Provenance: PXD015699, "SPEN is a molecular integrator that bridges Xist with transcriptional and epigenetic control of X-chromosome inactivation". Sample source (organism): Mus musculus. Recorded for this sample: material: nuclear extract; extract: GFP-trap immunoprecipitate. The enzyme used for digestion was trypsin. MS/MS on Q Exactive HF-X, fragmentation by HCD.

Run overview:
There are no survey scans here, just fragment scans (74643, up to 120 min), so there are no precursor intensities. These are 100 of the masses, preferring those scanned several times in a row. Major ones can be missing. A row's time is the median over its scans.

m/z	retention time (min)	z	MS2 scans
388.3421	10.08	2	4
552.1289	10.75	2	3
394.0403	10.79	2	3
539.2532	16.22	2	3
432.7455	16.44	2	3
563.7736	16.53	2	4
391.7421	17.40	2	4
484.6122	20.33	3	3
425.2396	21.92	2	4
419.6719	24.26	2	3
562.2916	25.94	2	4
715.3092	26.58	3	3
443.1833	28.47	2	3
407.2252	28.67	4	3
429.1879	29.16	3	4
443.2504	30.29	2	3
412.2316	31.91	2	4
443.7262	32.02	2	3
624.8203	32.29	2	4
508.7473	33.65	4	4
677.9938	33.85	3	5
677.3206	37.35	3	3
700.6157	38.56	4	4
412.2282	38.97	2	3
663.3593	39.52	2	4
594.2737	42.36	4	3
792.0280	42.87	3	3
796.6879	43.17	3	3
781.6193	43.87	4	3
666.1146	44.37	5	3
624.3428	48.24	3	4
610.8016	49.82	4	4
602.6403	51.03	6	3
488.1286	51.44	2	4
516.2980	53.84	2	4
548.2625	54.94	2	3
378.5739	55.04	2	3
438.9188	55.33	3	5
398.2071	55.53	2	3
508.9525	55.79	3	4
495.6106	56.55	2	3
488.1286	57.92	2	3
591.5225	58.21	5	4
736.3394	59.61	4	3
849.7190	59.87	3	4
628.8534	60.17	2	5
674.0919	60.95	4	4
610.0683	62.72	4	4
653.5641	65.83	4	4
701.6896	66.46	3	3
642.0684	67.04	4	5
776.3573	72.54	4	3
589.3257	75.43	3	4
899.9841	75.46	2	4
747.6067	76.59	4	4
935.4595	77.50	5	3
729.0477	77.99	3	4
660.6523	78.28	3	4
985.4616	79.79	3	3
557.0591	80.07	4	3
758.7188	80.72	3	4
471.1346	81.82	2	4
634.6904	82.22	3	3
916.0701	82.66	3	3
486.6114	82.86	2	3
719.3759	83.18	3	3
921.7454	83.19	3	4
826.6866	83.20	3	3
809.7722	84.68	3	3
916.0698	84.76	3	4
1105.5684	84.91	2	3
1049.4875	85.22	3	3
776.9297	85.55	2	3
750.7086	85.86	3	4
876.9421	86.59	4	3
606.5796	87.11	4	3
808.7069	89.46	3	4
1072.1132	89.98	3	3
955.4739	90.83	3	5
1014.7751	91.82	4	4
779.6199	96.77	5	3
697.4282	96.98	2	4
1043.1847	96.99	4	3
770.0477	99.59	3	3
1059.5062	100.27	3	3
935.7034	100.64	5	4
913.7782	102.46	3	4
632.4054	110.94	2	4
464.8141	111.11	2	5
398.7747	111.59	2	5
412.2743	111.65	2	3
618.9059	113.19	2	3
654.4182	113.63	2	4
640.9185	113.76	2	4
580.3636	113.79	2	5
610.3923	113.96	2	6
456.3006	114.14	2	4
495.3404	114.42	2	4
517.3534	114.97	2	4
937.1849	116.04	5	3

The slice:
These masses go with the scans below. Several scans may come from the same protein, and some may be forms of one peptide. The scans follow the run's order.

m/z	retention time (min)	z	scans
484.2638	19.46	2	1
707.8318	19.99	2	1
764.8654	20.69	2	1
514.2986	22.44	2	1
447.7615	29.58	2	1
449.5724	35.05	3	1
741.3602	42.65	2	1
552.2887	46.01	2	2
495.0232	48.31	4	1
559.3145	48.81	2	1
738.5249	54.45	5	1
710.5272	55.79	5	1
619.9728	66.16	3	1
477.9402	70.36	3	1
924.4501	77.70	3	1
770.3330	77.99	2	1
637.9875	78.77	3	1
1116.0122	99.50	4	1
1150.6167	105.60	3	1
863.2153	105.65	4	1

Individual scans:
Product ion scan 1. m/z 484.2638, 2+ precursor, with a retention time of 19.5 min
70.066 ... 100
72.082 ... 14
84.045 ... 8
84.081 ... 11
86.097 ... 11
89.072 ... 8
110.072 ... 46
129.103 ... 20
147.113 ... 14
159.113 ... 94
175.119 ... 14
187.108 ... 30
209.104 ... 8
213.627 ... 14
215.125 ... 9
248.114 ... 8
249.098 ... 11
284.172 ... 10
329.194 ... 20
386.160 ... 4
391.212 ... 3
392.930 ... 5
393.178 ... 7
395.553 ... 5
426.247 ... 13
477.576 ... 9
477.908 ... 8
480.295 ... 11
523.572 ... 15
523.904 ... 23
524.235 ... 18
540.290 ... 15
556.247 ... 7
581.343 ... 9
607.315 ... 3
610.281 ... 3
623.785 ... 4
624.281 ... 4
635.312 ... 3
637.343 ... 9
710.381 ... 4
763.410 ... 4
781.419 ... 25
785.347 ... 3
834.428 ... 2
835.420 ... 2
Proposed peptide: SVAETPVHK
Match probability: 0.99
Annotated peaks: [(70.066, "immonium P"), (72.082, "immonium V"), (84.045, "immonium E-18"), (84.081, "immonium K-17"), (110.072, "immonium H"), (129.103, "y1-18"), (147.113, "y1"), (159.113, "a2"), (187.108, "b2"), (284.172, "y2"), (391.212, "y7(2+)"), (480.295, "y4"), (581.343, "y5"), (710.381, "y6"), (763.410, "y7-18"), (781.419, "y7")]

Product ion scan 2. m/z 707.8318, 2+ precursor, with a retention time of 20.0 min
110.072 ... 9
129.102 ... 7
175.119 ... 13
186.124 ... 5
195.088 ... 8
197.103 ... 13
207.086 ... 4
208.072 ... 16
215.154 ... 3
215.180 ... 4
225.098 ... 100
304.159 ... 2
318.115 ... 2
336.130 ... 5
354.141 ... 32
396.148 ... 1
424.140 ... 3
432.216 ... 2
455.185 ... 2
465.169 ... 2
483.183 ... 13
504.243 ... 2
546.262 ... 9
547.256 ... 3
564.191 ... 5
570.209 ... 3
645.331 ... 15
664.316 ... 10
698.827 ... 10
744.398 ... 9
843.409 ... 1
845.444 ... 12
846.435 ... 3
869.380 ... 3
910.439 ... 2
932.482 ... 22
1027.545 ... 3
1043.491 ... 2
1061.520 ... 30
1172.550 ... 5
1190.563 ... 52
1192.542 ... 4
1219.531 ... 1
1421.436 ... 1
Proposed peptide: SHEESTVVNQER
Match probability: 0.99
Annotated peaks: [(110.072, "immonium H"), (175.119, "y1"), (197.103, "a2"), (207.086, "b2-18"), (225.098, "b2"), (304.159, "y2"), (354.141, "b3"), (396.148, "int(HEE)"), (432.216, "y3"), (455.185, "a4"), (465.169, "b4-18"), (483.183, "b4"), (546.262, "y4"), (570.209, "b5"), (645.331, "y5"), (664.316, "y11(2+)"), (698.827, "precursor-18(2+)"), (744.398, "y6"), (845.444, "y7"), (932.482, "y8"), (1061.520, "y9"), (1172.550, "y10-18"), (1190.563, "y10")]

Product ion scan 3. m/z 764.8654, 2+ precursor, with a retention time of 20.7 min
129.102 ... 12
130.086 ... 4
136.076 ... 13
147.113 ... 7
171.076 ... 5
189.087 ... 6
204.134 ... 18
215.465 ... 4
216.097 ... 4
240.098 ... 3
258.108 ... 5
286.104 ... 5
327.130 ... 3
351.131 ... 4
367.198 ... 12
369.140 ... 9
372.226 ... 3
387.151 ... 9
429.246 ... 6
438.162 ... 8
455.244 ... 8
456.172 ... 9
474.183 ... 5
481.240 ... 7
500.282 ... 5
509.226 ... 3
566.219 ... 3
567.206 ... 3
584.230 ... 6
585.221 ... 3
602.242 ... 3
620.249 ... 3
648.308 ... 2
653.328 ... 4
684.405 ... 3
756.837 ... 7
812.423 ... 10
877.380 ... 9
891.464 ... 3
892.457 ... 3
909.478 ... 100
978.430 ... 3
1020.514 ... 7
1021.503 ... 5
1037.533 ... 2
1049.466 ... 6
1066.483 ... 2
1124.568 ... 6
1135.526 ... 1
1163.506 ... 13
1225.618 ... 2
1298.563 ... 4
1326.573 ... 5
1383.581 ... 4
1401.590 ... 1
Proposed peptide: ESSTSQPPSQAGPQK
Match probability: 0.99
Annotated peaks: [(129.102, "y1-18"), (130.086, "y1-17"), (147.113, "y1"), (189.087, "a2"), (216.097, "int(SQ)"), (286.104, "b3-18"), (372.226, "y3"), (387.151, "b4-18"), (429.246, "y4"), (455.244, "y9(2+)"), (474.183, "b5-18"), (481.240, "int(PPSQA)"), (500.282, "y5"), (602.242, "b6-18"), (620.249, "b6"), (812.423, "y8"), (891.464, "y9-18"), (892.457, "y9-17"), (909.478, "y9"), (1020.514, "y10-17"), (1037.533, "y10"), (1124.568, "y11"), (1225.618, "y12")]

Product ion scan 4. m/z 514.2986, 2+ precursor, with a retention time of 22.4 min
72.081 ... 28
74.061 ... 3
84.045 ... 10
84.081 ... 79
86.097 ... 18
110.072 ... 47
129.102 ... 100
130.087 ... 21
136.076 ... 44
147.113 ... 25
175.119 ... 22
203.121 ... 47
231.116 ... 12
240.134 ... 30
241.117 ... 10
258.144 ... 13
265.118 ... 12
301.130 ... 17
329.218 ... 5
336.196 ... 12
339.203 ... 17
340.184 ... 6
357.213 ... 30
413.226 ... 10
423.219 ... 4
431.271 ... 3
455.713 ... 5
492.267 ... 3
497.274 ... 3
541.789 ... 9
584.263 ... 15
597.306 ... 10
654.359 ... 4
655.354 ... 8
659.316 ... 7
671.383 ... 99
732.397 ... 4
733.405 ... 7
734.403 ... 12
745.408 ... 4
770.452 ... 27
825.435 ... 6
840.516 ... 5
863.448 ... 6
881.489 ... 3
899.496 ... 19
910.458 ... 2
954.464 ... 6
Proposed peptide: KEVPASIQR
Match probability: 0.98
Annotated peaks: [(72.081, "immonium V"), (84.045, "immonium E-18"), (84.081, "immonium K-17"), (86.097, "immonium L/I"), (175.119, "y1"), (240.134, "b2-18"), (241.117, "b2-17"), (258.144, "b2"), (329.218, "a3"), (336.196, "y6(2+)"), (339.203, "b3-18"), (340.184, "b3-17"), (357.213, "b3"), (497.274, "int(PASIQ)"), (654.359, "y6-17"), (671.383, "y6"), (770.452, "y7"), (881.489, "y8-18"), (899.496, "y8")]

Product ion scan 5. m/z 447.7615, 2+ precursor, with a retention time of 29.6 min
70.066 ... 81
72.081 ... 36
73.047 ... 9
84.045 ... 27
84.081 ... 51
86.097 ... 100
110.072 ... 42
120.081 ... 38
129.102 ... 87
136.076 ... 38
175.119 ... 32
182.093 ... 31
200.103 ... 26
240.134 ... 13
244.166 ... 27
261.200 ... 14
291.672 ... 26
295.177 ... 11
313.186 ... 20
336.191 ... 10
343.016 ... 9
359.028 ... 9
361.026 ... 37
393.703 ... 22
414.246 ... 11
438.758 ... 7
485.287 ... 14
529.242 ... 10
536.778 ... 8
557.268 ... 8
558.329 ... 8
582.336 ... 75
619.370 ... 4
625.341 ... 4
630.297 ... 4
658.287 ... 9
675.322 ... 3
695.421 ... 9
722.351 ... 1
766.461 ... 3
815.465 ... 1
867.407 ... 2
Proposed peptide: QALPAAPAR
Match probability: 0.99
Annotated peaks: [(70.066, "immonium P"), (84.045, "immonium Q-17"), (86.097, "immonium L/I"), (175.119, "y1"), (182.093, "b2-18"), (200.103, "b2"), (240.134, "int(PAA)"), (291.672, "y6(2+)"), (295.177, "b3-18"), (313.186, "b3"), (414.246, "y4"), (438.758, "precursor-18(2+)"), (485.287, "y5"), (582.336, "y6"), (695.421, "y7"), (766.461, "y8")]

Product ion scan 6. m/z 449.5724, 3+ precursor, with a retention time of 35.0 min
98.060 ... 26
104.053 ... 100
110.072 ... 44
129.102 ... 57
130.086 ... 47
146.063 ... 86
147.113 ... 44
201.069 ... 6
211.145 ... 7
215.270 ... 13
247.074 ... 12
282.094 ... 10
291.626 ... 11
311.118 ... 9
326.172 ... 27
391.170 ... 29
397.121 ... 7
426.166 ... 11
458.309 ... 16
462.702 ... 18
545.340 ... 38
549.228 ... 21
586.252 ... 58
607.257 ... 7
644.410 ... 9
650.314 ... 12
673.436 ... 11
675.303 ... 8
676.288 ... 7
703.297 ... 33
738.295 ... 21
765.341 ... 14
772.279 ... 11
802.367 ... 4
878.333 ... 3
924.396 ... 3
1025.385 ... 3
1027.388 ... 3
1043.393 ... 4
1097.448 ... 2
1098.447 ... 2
Proposed peptide: SRSGEGEVSGLLR
Match probability: 0.90
Annotated peaks: [(458.309, "y4"), (545.340, "y5"), (644.410, "y6"), (675.303, "a7"), (703.297, "b7"), (802.367, "b8")]

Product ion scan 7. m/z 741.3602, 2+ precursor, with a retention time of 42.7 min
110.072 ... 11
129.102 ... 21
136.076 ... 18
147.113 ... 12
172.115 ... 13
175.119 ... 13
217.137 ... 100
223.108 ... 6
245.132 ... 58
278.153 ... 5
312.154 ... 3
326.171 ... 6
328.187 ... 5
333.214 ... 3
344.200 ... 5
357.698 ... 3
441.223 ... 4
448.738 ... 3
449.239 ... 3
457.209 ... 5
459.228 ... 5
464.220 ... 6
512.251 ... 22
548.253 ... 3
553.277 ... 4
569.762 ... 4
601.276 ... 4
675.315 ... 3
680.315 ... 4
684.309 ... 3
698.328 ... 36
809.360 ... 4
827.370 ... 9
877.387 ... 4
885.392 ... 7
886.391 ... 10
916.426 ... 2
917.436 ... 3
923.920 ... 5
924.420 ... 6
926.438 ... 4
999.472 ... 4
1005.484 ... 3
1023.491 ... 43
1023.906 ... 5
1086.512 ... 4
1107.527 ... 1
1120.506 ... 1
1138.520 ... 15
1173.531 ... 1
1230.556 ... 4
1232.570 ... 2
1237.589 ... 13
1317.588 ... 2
Proposed peptide: MIVDPVEPHGEMK
Match probability: 0.99
Annotated peaks: [(110.072, "immonium H"), (129.102, "y1-18"), (147.113, "y1"), (217.137, "a2"), (245.132, "b2"), (278.153, "y2"), (312.154, "int(VDP)"), (326.171, "int(PVE)"), (328.187, "int(IVD)"), (344.200, "b3"), (459.228, "b4"), (464.220, "y4"), (512.251, "y9(2+)"), (569.762, "y10(2+)"), (601.276, "y5"), (680.315, "y6-18"), (698.328, "y6"), (809.360, "y7-18"), (827.370, "y7"), (926.438, "y8"), (1005.484, "y9-18"), (1023.491, "y9"), (1120.506, "y10-18"), (1138.520, "y10"), (1237.589, "y11"), (1317.588, "b12-18")]

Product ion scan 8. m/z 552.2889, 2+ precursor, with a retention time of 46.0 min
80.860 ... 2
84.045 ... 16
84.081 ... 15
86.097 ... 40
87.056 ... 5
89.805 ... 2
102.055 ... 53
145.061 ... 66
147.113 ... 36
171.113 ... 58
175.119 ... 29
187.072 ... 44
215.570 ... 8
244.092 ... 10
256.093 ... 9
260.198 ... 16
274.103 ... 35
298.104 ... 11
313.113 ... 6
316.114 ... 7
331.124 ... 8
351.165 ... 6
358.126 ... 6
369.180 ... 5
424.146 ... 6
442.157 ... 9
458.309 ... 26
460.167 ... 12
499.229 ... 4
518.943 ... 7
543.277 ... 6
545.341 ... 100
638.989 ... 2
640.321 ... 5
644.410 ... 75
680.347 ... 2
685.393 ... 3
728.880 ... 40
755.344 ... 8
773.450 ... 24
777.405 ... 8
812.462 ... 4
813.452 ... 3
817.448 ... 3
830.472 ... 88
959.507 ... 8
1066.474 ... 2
Against scan 6, this peptide measures about 243.13 Da lighter. Shared peaks include that scan's y4, y5 and y6. Moved by the same mass: that scan's b7 to 460.167 (b5 here).
Proposed peptide: SGEGEVSGLLR
Match probability: 0.99
Annotated peaks: [(84.045, "immonium E-18"), (86.097, "immonium L/I"), (102.055, "immonium E"), (145.061, "b2"), (171.113, "int(GL)"), (175.119, "y1"), (187.072, "int(GE)"), (244.092, "int(GEG)"), (256.093, "b3-18"), (274.103, "b3"), (298.104, "int(EGE-18)"), (313.113, "b4-18"), (316.114, "int(EGE)"), (331.124, "b4"), (442.157, "b5-18"), (458.309, "y4"), (460.167, "b5"), (545.341, "y5"), (644.410, "y6"), (773.450, "y7"), (812.462, "y8-18"), (813.452, "y8-17"), (830.472, "y8"), (959.507, "y9")]

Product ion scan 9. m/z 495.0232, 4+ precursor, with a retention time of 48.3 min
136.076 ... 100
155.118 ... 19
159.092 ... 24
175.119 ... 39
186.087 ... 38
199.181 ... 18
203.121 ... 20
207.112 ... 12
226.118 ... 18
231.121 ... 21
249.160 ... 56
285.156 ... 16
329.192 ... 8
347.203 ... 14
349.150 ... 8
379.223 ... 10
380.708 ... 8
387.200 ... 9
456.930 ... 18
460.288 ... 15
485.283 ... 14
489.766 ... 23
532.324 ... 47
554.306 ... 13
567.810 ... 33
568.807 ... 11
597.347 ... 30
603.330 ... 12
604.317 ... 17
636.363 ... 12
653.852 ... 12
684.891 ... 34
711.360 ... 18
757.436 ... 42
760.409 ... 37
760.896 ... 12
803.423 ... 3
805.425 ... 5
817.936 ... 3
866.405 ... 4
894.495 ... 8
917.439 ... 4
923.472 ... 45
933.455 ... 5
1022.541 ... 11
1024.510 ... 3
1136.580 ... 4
Proposed peptide: VMLLVDTAGVSAPHSPARR
Match probability: 0.90
Annotated peaks: [(175.119, "y1"), (203.121, "a2"), (489.766, "y9(2+)"), (567.810, "y11(2+)"), (603.330, "y12(2+)"), (653.852, "y13(2+)"), (711.360, "y14(2+)"), (760.896, "y15(2+)"), (803.423, "y7-17")]
Probable co-eluting peptide: LYANVYYHITAR, charge 3, m/z 495.26; its peaks: y3 347.203, y4 460.288, y5 597.347, y6 760.409, y7 923.472, y8 1022.541, y9 1136.580

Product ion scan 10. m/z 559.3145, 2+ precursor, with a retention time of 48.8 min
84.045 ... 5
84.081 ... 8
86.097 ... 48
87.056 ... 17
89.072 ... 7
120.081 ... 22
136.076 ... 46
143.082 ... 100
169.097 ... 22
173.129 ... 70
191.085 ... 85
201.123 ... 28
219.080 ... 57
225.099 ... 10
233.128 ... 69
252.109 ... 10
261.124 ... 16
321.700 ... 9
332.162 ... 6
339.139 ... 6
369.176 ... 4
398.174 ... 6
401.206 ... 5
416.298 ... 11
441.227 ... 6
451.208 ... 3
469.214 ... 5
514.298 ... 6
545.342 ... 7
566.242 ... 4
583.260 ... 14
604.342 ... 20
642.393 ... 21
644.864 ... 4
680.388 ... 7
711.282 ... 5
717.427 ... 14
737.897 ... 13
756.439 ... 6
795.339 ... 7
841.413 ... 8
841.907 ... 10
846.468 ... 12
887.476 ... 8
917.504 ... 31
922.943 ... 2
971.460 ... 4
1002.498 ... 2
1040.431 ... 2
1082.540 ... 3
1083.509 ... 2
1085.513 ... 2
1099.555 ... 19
Proposed peptide: SIAEISQTLR
Match probability: 0.90
Annotated peaks: [(84.045, "immonium E-18"), (86.097, "immonium L/I"), (173.129, "a2"), (201.123, "b2"), (401.206, "b4"), (604.342, "y5"), (717.427, "y6"), (846.468, "y7"), (917.504, "y8")]
Probable co-eluting peptide: SMAPYPFSHNPDMNPELRK, charge 4, m/z 558.52; its peaks: b2 219.080, y3 416.298, y4 545.342, y5 642.393, y6 756.439, y7 887.476, y8 1002.498, y9 1099.555

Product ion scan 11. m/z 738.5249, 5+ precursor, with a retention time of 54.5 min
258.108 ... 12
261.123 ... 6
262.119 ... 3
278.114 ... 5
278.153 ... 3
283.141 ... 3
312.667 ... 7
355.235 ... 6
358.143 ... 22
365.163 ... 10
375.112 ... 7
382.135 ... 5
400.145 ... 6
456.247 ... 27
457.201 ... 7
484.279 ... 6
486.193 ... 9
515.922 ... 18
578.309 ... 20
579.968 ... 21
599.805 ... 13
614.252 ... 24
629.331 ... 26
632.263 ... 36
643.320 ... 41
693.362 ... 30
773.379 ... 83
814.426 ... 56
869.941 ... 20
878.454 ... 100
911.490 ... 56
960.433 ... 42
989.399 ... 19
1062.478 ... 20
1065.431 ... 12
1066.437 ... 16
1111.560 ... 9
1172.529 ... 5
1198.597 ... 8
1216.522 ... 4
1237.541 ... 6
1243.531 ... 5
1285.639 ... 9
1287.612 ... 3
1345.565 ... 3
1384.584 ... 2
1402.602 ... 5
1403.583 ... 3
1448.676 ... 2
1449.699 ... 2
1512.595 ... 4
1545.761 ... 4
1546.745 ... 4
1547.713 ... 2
Proposed peptide: QGSGSSQPMEVQEGYGFGSDDPYSSAEPHVSGMKR
Match probability: 0.90
Annotated peaks: [(258.108, "int(QE)"), (261.123, "int(PY)"), (262.119, "int(GFG)"), (278.114, "int(GYG)"), (358.143, "int(PME)"), (375.112, "int(GSDD)"), (400.145, "b5-17"), (456.247, "y8(2+)"), (486.193, "b6-18"), (515.922, "y14(3+)"), (578.309, "y5"), (599.805, "y11(2+)"), (614.252, "b7-18"), (632.263, "b7"), (643.320, "y12(2+)"), (773.379, "y14(2+)"), (814.426, "y7"), (911.490, "y8"), (960.433, "y18(2+)"), (989.399, "b10"), (1062.478, "y20(2+)"), (1111.560, "y10"), (1172.529, "y22(2+)"), (1198.597, "y11"), (1216.522, "b12"), (1285.639, "y12"), (1345.565, "b13"), (1384.584, "b14-18"), (1402.602, "b14"), (1448.676, "y13"), (1545.761, "y14")]

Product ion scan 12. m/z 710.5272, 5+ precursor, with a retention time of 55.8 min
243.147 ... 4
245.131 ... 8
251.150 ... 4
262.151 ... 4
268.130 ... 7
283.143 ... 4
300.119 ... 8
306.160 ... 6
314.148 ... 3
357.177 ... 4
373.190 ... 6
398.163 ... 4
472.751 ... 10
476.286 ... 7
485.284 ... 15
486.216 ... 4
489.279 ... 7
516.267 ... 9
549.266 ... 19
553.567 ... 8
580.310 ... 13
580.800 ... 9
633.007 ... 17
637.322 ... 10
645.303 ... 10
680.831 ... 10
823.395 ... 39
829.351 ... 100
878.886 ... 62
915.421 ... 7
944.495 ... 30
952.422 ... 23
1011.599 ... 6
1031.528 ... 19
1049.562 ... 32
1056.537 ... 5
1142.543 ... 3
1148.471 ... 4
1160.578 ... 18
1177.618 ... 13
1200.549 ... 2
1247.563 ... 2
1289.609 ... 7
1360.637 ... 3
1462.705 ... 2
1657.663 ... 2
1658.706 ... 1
Proposed peptide: TPSSHSTDTRDEEVDVFPSTAEESPFSHTLSR
Match probability: 0.90
Annotated peaks: [(245.131, "int(FP)"), (262.151, "y2"), (268.130, "b3-18"), (357.177, "int(PSTA)"), (398.163, "b8-18(2+)"), (472.751, "y8(2+)"), (476.286, "y4"), (516.267, "y9(2+)"), (549.266, "y15(3+)"), (680.831, "y12(2+)"), (823.395, "y15(2+)"), (829.351, "b15(2+)"), (878.886, "b16(2+)"), (944.495, "y8"), (952.422, "b17(2+)"), (1031.528, "y9"), (1160.578, "y10"), (1289.609, "y11")]

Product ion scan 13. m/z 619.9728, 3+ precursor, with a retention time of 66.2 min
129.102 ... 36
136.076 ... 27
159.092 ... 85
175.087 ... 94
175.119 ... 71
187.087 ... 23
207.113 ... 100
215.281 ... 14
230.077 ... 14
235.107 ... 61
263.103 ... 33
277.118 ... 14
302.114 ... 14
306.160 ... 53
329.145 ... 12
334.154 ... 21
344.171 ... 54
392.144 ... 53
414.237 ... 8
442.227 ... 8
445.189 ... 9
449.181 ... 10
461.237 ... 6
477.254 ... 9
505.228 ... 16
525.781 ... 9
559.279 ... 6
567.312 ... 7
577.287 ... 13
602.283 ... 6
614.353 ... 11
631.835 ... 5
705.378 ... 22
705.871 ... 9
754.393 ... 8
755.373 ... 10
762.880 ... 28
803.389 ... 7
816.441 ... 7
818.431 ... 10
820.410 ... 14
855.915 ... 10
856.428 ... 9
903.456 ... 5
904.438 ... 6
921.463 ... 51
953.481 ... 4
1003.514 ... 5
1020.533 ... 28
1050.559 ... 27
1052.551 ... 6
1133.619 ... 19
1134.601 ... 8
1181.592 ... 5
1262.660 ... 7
Proposed peptide: FWDFELVTDKNSTQK
Match probability: 0.99
Annotated peaks: [(129.102, "y1-18"), (159.092, "immonium W"), (306.160, "a2"), (334.154, "b2"), (392.144, "int(DFE)"), (449.181, "b3"), (461.237, "y8(2+)"), (505.228, "int(DFEL)"), (559.279, "y5-18"), (567.312, "y10(2+)"), (577.287, "y5"), (631.835, "y11(2+)"), (705.378, "y6"), (762.880, "y13(2+)"), (803.389, "y7-17"), (820.410, "y7"), (855.915, "y14(2+)"), (903.456, "y8-18"), (904.438, "y8-17"), (921.463, "y8"), (1003.514, "y9-17"), (1020.533, "y9"), (1133.619, "y10"), (1262.660, "y11")]

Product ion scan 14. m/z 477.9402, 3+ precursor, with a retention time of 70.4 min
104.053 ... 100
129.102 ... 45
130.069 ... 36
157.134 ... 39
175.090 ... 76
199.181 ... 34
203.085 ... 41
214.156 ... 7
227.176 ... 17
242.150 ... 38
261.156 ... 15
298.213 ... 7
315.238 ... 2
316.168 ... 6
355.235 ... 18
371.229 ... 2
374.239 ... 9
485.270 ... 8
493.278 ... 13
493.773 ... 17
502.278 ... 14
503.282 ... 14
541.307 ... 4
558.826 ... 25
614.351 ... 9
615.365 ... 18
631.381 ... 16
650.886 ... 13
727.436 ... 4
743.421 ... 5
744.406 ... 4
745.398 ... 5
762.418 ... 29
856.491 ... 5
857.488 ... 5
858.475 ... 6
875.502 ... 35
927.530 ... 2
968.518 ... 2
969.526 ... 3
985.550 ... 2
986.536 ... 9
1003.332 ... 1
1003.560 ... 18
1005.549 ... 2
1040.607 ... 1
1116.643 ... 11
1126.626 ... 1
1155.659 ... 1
Proposed peptide: MAILQIMKELNK
Match probability: 0.99
Annotated peaks: [(104.053, "immonium M"), (129.102, "y1-18"), (175.090, "a2"), (199.181, "int(IL-28)"), (203.085, "b2"), (214.156, "int(LQ-28)"), (227.176, "int(IL)"), (242.150, "int(LQ)"), (261.156, "y2"), (298.213, "int(AIL)"), (316.168, "b3"), (355.235, "int(ILQ)"), (371.229, "int(KEL)"), (374.239, "y3"), (485.270, "y4-18"), (493.278, "y8-18(2+)"), (493.773, "y8-17(2+)"), (503.282, "y4"), (558.826, "y9(2+)"), (614.351, "y5-17"), (615.365, "y10(2+)"), (631.381, "y5"), (650.886, "y11(2+)"), (744.406, "y6-18"), (745.398, "y6-17"), (762.418, "y6"), (857.488, "y7-18"), (858.475, "y7-17"), (875.502, "y7"), (985.550, "y8-18"), (986.536, "y8-17"), (1003.560, "y8"), (1116.643, "y9")]

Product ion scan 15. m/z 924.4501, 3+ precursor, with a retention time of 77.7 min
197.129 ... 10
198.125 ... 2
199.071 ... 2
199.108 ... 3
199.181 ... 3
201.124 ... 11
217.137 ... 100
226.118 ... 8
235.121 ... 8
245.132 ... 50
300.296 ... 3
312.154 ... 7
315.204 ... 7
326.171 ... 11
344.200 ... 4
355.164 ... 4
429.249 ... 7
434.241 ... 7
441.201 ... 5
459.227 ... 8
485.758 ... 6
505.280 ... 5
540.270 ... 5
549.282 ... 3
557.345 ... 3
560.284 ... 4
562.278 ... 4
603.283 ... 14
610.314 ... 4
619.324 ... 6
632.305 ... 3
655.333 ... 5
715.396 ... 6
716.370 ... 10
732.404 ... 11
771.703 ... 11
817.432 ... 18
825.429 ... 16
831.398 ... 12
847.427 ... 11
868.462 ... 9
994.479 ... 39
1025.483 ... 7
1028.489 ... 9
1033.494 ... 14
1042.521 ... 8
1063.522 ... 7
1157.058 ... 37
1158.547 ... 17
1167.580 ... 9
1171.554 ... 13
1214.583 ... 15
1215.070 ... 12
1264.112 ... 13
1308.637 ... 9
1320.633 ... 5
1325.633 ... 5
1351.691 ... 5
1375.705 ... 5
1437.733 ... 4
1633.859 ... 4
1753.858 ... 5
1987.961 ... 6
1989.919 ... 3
Relative to scan 7, this peptide measures about 1289.62 Da heavier. Shared peaks include scan 7's b2, b3 and b4. Shifted by that mass, divided by the ion's charge: that scan's y4 to 1753.858 (y14 here), y6 to 1987.961 (y16 here), y9(2+) to 1157.058 (y19(2+) here), y10(2+) to 1214.583 (y20(2+) here).
Proposed peptide: MIVDPVEPHGEMKFQWDLNAWTK
Match probability: 0.99
Annotated peaks: [(197.129, "int(PV)"), (217.137, "a2"), (235.121, "int(PH)"), (245.132, "b2"), (312.154, "int(VDP)"), (326.171, "int(PVE)"), (344.200, "b3"), (434.241, "y3"), (441.201, "int(DPVE)"), (459.227, "b4"), (505.280, "y4"), (560.284, "int(PVEPH)"), (619.324, "y5"), (732.404, "y6"), (847.427, "y7"), (994.479, "y16(2+)"), (1033.494, "y8"), (1157.058, "y19(2+)"), (1214.583, "y20(2+)"), (1264.112, "y21(2+)"), (1308.637, "y10"), (1320.633, "y22(2+)"), (1753.858, "y14"), (1987.961, "y16")]

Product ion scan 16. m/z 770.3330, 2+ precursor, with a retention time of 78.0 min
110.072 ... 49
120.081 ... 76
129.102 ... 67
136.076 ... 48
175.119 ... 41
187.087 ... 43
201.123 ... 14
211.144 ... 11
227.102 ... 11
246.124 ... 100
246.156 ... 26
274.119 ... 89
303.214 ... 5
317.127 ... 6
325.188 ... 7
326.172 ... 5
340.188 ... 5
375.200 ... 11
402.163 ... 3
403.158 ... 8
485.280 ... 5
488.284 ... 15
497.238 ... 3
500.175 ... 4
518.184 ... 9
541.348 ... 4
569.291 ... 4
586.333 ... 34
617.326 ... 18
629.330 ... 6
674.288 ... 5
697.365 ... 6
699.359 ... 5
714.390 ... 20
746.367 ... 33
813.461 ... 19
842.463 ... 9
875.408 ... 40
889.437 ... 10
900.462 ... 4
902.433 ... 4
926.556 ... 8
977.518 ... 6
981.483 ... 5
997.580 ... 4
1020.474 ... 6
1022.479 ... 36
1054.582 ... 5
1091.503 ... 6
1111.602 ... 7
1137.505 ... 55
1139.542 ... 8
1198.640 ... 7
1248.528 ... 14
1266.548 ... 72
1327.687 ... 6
Proposed peptide: SWEDFEEELEAR
Match probability: 0.99
Annotated peaks: [(120.081, "immonium F"), (175.119, "y1"), (246.124, "a2"), (246.156, "y2"), (274.119, "b2"), (375.200, "y3"), (403.158, "b3"), (488.284, "y4"), (500.175, "b4-18"), (518.184, "b4"), (617.326, "y5"), (746.367, "y6"), (875.408, "y7"), (1022.479, "y8"), (1137.505, "y9"), (1248.528, "y10-18"), (1266.548, "y10")]

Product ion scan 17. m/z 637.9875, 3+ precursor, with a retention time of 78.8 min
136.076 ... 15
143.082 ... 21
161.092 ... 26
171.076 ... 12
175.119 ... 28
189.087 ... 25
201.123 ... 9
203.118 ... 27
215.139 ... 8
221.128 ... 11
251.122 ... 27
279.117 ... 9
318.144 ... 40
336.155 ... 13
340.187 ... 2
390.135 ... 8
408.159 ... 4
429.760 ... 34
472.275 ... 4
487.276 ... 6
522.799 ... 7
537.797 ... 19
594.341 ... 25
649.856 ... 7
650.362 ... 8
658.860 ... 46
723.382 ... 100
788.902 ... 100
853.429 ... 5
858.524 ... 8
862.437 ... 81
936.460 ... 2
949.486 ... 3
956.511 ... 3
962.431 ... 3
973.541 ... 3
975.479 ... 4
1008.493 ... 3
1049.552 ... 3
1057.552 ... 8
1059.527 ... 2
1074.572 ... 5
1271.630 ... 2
Proposed peptide: STFMEELTDTAEIIRR
Match probability: 0.99
Annotated peaks: [(161.092, "a2"), (171.076, "b2-18"), (175.119, "y1"), (189.087, "b2"), (215.139, "int(LT)"), (251.122, "int(FM-28)"), (279.117, "int(FM)"), (318.144, "b3-18"), (336.155, "b3"), (390.135, "int(MEE)"), (408.159, "int(FME)"), (429.760, "y7(2+)"), (487.276, "y8(2+)"), (537.797, "y9(2+)"), (594.341, "y10(2+)"), (649.856, "y11-18(2+)"), (650.362, "y11-18(2+) isotope"), (658.860, "y11(2+)"), (723.382, "y12(2+)"), (788.902, "y13(2+)"), (853.429, "y14-18(2+)"), (862.437, "y14(2+)"), (956.511, "y8-17"), (973.541, "y8"), (1057.552, "y9-17")]

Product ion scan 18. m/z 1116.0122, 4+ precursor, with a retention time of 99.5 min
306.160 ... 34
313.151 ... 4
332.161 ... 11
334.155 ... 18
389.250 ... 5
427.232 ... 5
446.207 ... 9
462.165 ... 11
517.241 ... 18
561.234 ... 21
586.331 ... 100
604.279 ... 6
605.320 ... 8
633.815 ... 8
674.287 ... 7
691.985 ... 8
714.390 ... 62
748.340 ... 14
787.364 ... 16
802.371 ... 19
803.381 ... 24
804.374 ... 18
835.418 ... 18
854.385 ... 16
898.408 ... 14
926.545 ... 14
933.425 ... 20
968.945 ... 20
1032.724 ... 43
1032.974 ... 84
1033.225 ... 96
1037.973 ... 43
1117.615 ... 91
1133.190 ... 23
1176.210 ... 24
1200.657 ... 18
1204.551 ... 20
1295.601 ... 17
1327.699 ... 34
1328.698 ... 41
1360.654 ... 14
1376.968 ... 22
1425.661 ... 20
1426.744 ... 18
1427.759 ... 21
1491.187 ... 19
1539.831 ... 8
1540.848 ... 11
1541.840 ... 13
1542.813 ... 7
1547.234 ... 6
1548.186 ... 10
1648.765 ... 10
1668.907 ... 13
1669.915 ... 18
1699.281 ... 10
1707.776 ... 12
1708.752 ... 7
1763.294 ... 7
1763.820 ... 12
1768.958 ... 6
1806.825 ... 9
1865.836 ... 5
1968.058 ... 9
Proposed peptide: WFPFSNASGATSDLMESFWLLHAASPDNDESSKTESELTR
Match probability: 0.90
Annotated peaks: [(306.160, "a2"), (334.155, "b2"), (389.250, "y3"), (605.320, "y5"), (633.815, "y11(2+)"), (691.985, "y19(3+)"), (748.340, "y13(2+)"), (835.418, "y7"), (854.385, "y15(2+)"), (933.425, "y17(2+)"), (968.945, "y18(2+)"), (1032.724, "y38(4+)"), (1032.974, "y38(4+) isotope"), (1033.225, "y38(4+) 2nd isotope"), (1204.551, "y33(3+)"), (1360.654, "y24(2+)"), (1425.661, "y39(3+)"), (1547.234, "y27(2+)"), (1707.776, "y15"), (1865.836, "y17")]

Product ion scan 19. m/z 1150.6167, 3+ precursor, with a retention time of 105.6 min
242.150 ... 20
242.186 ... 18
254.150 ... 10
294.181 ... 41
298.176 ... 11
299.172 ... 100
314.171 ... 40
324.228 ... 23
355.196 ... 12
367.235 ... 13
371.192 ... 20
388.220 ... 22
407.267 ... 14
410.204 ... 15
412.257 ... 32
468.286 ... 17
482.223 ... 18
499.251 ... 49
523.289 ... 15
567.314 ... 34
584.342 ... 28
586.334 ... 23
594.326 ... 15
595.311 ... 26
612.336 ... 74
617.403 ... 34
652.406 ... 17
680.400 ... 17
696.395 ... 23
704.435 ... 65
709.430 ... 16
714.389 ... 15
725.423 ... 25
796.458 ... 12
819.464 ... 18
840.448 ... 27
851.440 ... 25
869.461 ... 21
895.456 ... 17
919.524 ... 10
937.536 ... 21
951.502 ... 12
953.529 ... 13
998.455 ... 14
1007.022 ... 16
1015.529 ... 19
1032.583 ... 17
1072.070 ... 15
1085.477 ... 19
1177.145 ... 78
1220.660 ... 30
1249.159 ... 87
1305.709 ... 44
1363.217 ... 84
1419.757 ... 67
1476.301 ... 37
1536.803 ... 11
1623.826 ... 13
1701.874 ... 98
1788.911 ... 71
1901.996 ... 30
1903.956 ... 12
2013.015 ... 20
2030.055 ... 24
Proposed peptide: AELGQLIDLGSPLIQLSPEADKENVDSPLLKF
Match probability: 0.99
Annotated peaks: [(242.150, "int(QL)"), (242.186, "int(LK)"), (294.181, "y2"), (298.176, "int(SPL)"), (299.172, "int(LGQ)"), (314.171, "b3"), (324.228, "int(PLI)"), (355.196, "int(LGSP)"), (371.192, "b4"), (407.267, "y3"), (412.257, "int(LGQL)"), (482.223, "b5-17"), (499.251, "b5"), (584.342, "a6"), (594.326, "b6-18"), (595.311, "b6-17"), (612.336, "b6"), (617.403, "y5"), (652.406, "int(PLIQLS)"), (704.435, "y6"), (725.423, "b7"), (819.464, "y7"), (840.448, "b8"), (851.440, "y15(2+)"), (951.502, "y17(2+)"), (953.529, "b9"), (1007.022, "y18-17(2+)"), (1015.529, "y18(2+)"), (1032.583, "y9"), (1072.070, "y19(2+)"), (1177.145, "y21(2+)"), (1220.660, "y22(2+)"), (1249.159, "y23(2+)"), (1305.709, "y24(2+)"), (1363.217, "y25(2+)"), (1419.757, "y26(2+)"), (1476.301, "y27(2+)"), (1701.874, "y15"), (1788.911, "y16"), (1901.996, "y17"), (2013.015, "y18-17"), (2030.055, "y18")]

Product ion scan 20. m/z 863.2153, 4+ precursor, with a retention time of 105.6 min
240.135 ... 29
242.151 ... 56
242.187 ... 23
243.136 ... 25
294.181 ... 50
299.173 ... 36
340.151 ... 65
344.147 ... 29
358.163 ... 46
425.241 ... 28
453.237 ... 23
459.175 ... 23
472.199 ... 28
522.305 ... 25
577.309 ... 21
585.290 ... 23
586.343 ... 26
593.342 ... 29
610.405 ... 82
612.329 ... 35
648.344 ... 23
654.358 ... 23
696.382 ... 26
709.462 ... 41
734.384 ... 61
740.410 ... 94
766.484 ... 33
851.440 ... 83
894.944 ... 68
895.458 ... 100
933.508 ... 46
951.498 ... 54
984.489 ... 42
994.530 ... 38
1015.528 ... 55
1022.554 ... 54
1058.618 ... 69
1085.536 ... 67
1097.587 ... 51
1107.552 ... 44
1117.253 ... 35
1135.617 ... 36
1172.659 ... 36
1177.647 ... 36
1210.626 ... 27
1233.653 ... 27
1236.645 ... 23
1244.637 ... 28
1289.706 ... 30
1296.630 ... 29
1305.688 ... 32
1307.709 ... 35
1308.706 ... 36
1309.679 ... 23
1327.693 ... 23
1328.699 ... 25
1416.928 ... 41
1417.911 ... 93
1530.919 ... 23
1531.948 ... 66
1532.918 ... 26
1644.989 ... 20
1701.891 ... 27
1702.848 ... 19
Same neutral mass as scan 19, at another charge and at about the same time. Shared peaks include that scan's b6, y2, y15, y15(2+), y17(2+), y18(2+) and y24(2+).
Proposed peptide: AELGQLIDLGSPLIQLSPEADKENVDSPLLKF
Match probability: 0.90
Annotated peaks: [(294.181, "y2"), (299.173, "int(LGQ)"), (612.329, "b6"), (851.440, "y15(2+)"), (894.944, "y16(2+)"), (951.498, "y17(2+)"), (1015.528, "y18(2+)"), (1097.587, "b11"), (1289.706, "y11"), (1305.688, "y24(2+)"), (1307.709, "b13"), (1308.706, "b13 isotope"), (1701.891, "y15")]

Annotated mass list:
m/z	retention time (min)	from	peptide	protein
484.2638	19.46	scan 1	SVAETPVHK	Ticrr
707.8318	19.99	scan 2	SHEESTVVNQER	Ticrr
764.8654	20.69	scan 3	ESSTSQPPSQAGPQK	Gtse1
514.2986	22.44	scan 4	KEVPASIQR	Gtse1
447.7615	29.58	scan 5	QALPAAPAR	Gtse1
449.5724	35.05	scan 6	SRSGEGEVSGLLR	Trim28
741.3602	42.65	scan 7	MIVDPVEPHGEMK	Trim28
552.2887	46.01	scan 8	SGEGEVSGLLR	Trim28
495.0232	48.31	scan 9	VMLLVDTAGVSAPHSPARR	Ticrr
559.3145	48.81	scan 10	SIAEISQTLR	Ticrr
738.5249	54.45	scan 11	QGSGSSQPMEVQEGYGFGSDDPYSSAEPHVSGMKR	Trim28
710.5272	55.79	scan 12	TPSSHSTDTRDEEVDVFPSTAEESPFSHTLSR	Ticrr
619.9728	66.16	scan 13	FWDFELVTDKNSTQK	Wdr3
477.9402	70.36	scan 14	MAILQIMKELNK	Trim28
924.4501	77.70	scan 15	MIVDPVEPHGEMKFQWDLNAWTK	Trim28
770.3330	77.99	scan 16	SWEDFEEELEAR	Ticrr
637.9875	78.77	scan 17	STFMEELTDTAEIIRR	Msh3 (or a close relative)
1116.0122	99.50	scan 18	WFPFSNASGATSDLMESFWLLHAASPDNDESSKTESELTR	Ticrr
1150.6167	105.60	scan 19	AELGQLIDLGSPLIQLSPEADKENVDSPLLKF	Gtse1
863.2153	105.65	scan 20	AELGQLIDLGSPLIQLSPEADKENVDSPLLKF	Gtse1

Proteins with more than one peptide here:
- Scans 1, 2, 9, 10, 12, 16 and 18: 7 peptides of Treslin (Ticrr, Q8BQ33). These scans cover residues 7-25, 72-83, 497-536, 545-556, 861-870, 966-974 and 1844-1875 of its 1889 residues.
- Scans 3, 4, 5, 19 and 20: 4 peptides of G2 and S phase-expressed protein 1 (Gtse1, Q8R080). These scans cover residues 198-212, 240-248, 365-373 and 710-741 of its 741 residues.
- Scans 6, 7, 8, 11, 14 and 15: 6 peptides of Transcription intermediary factor 1-beta (Trim28, Q62318). These scans cover residues 298-309, 379-401 and 436-483 of its 834 residues.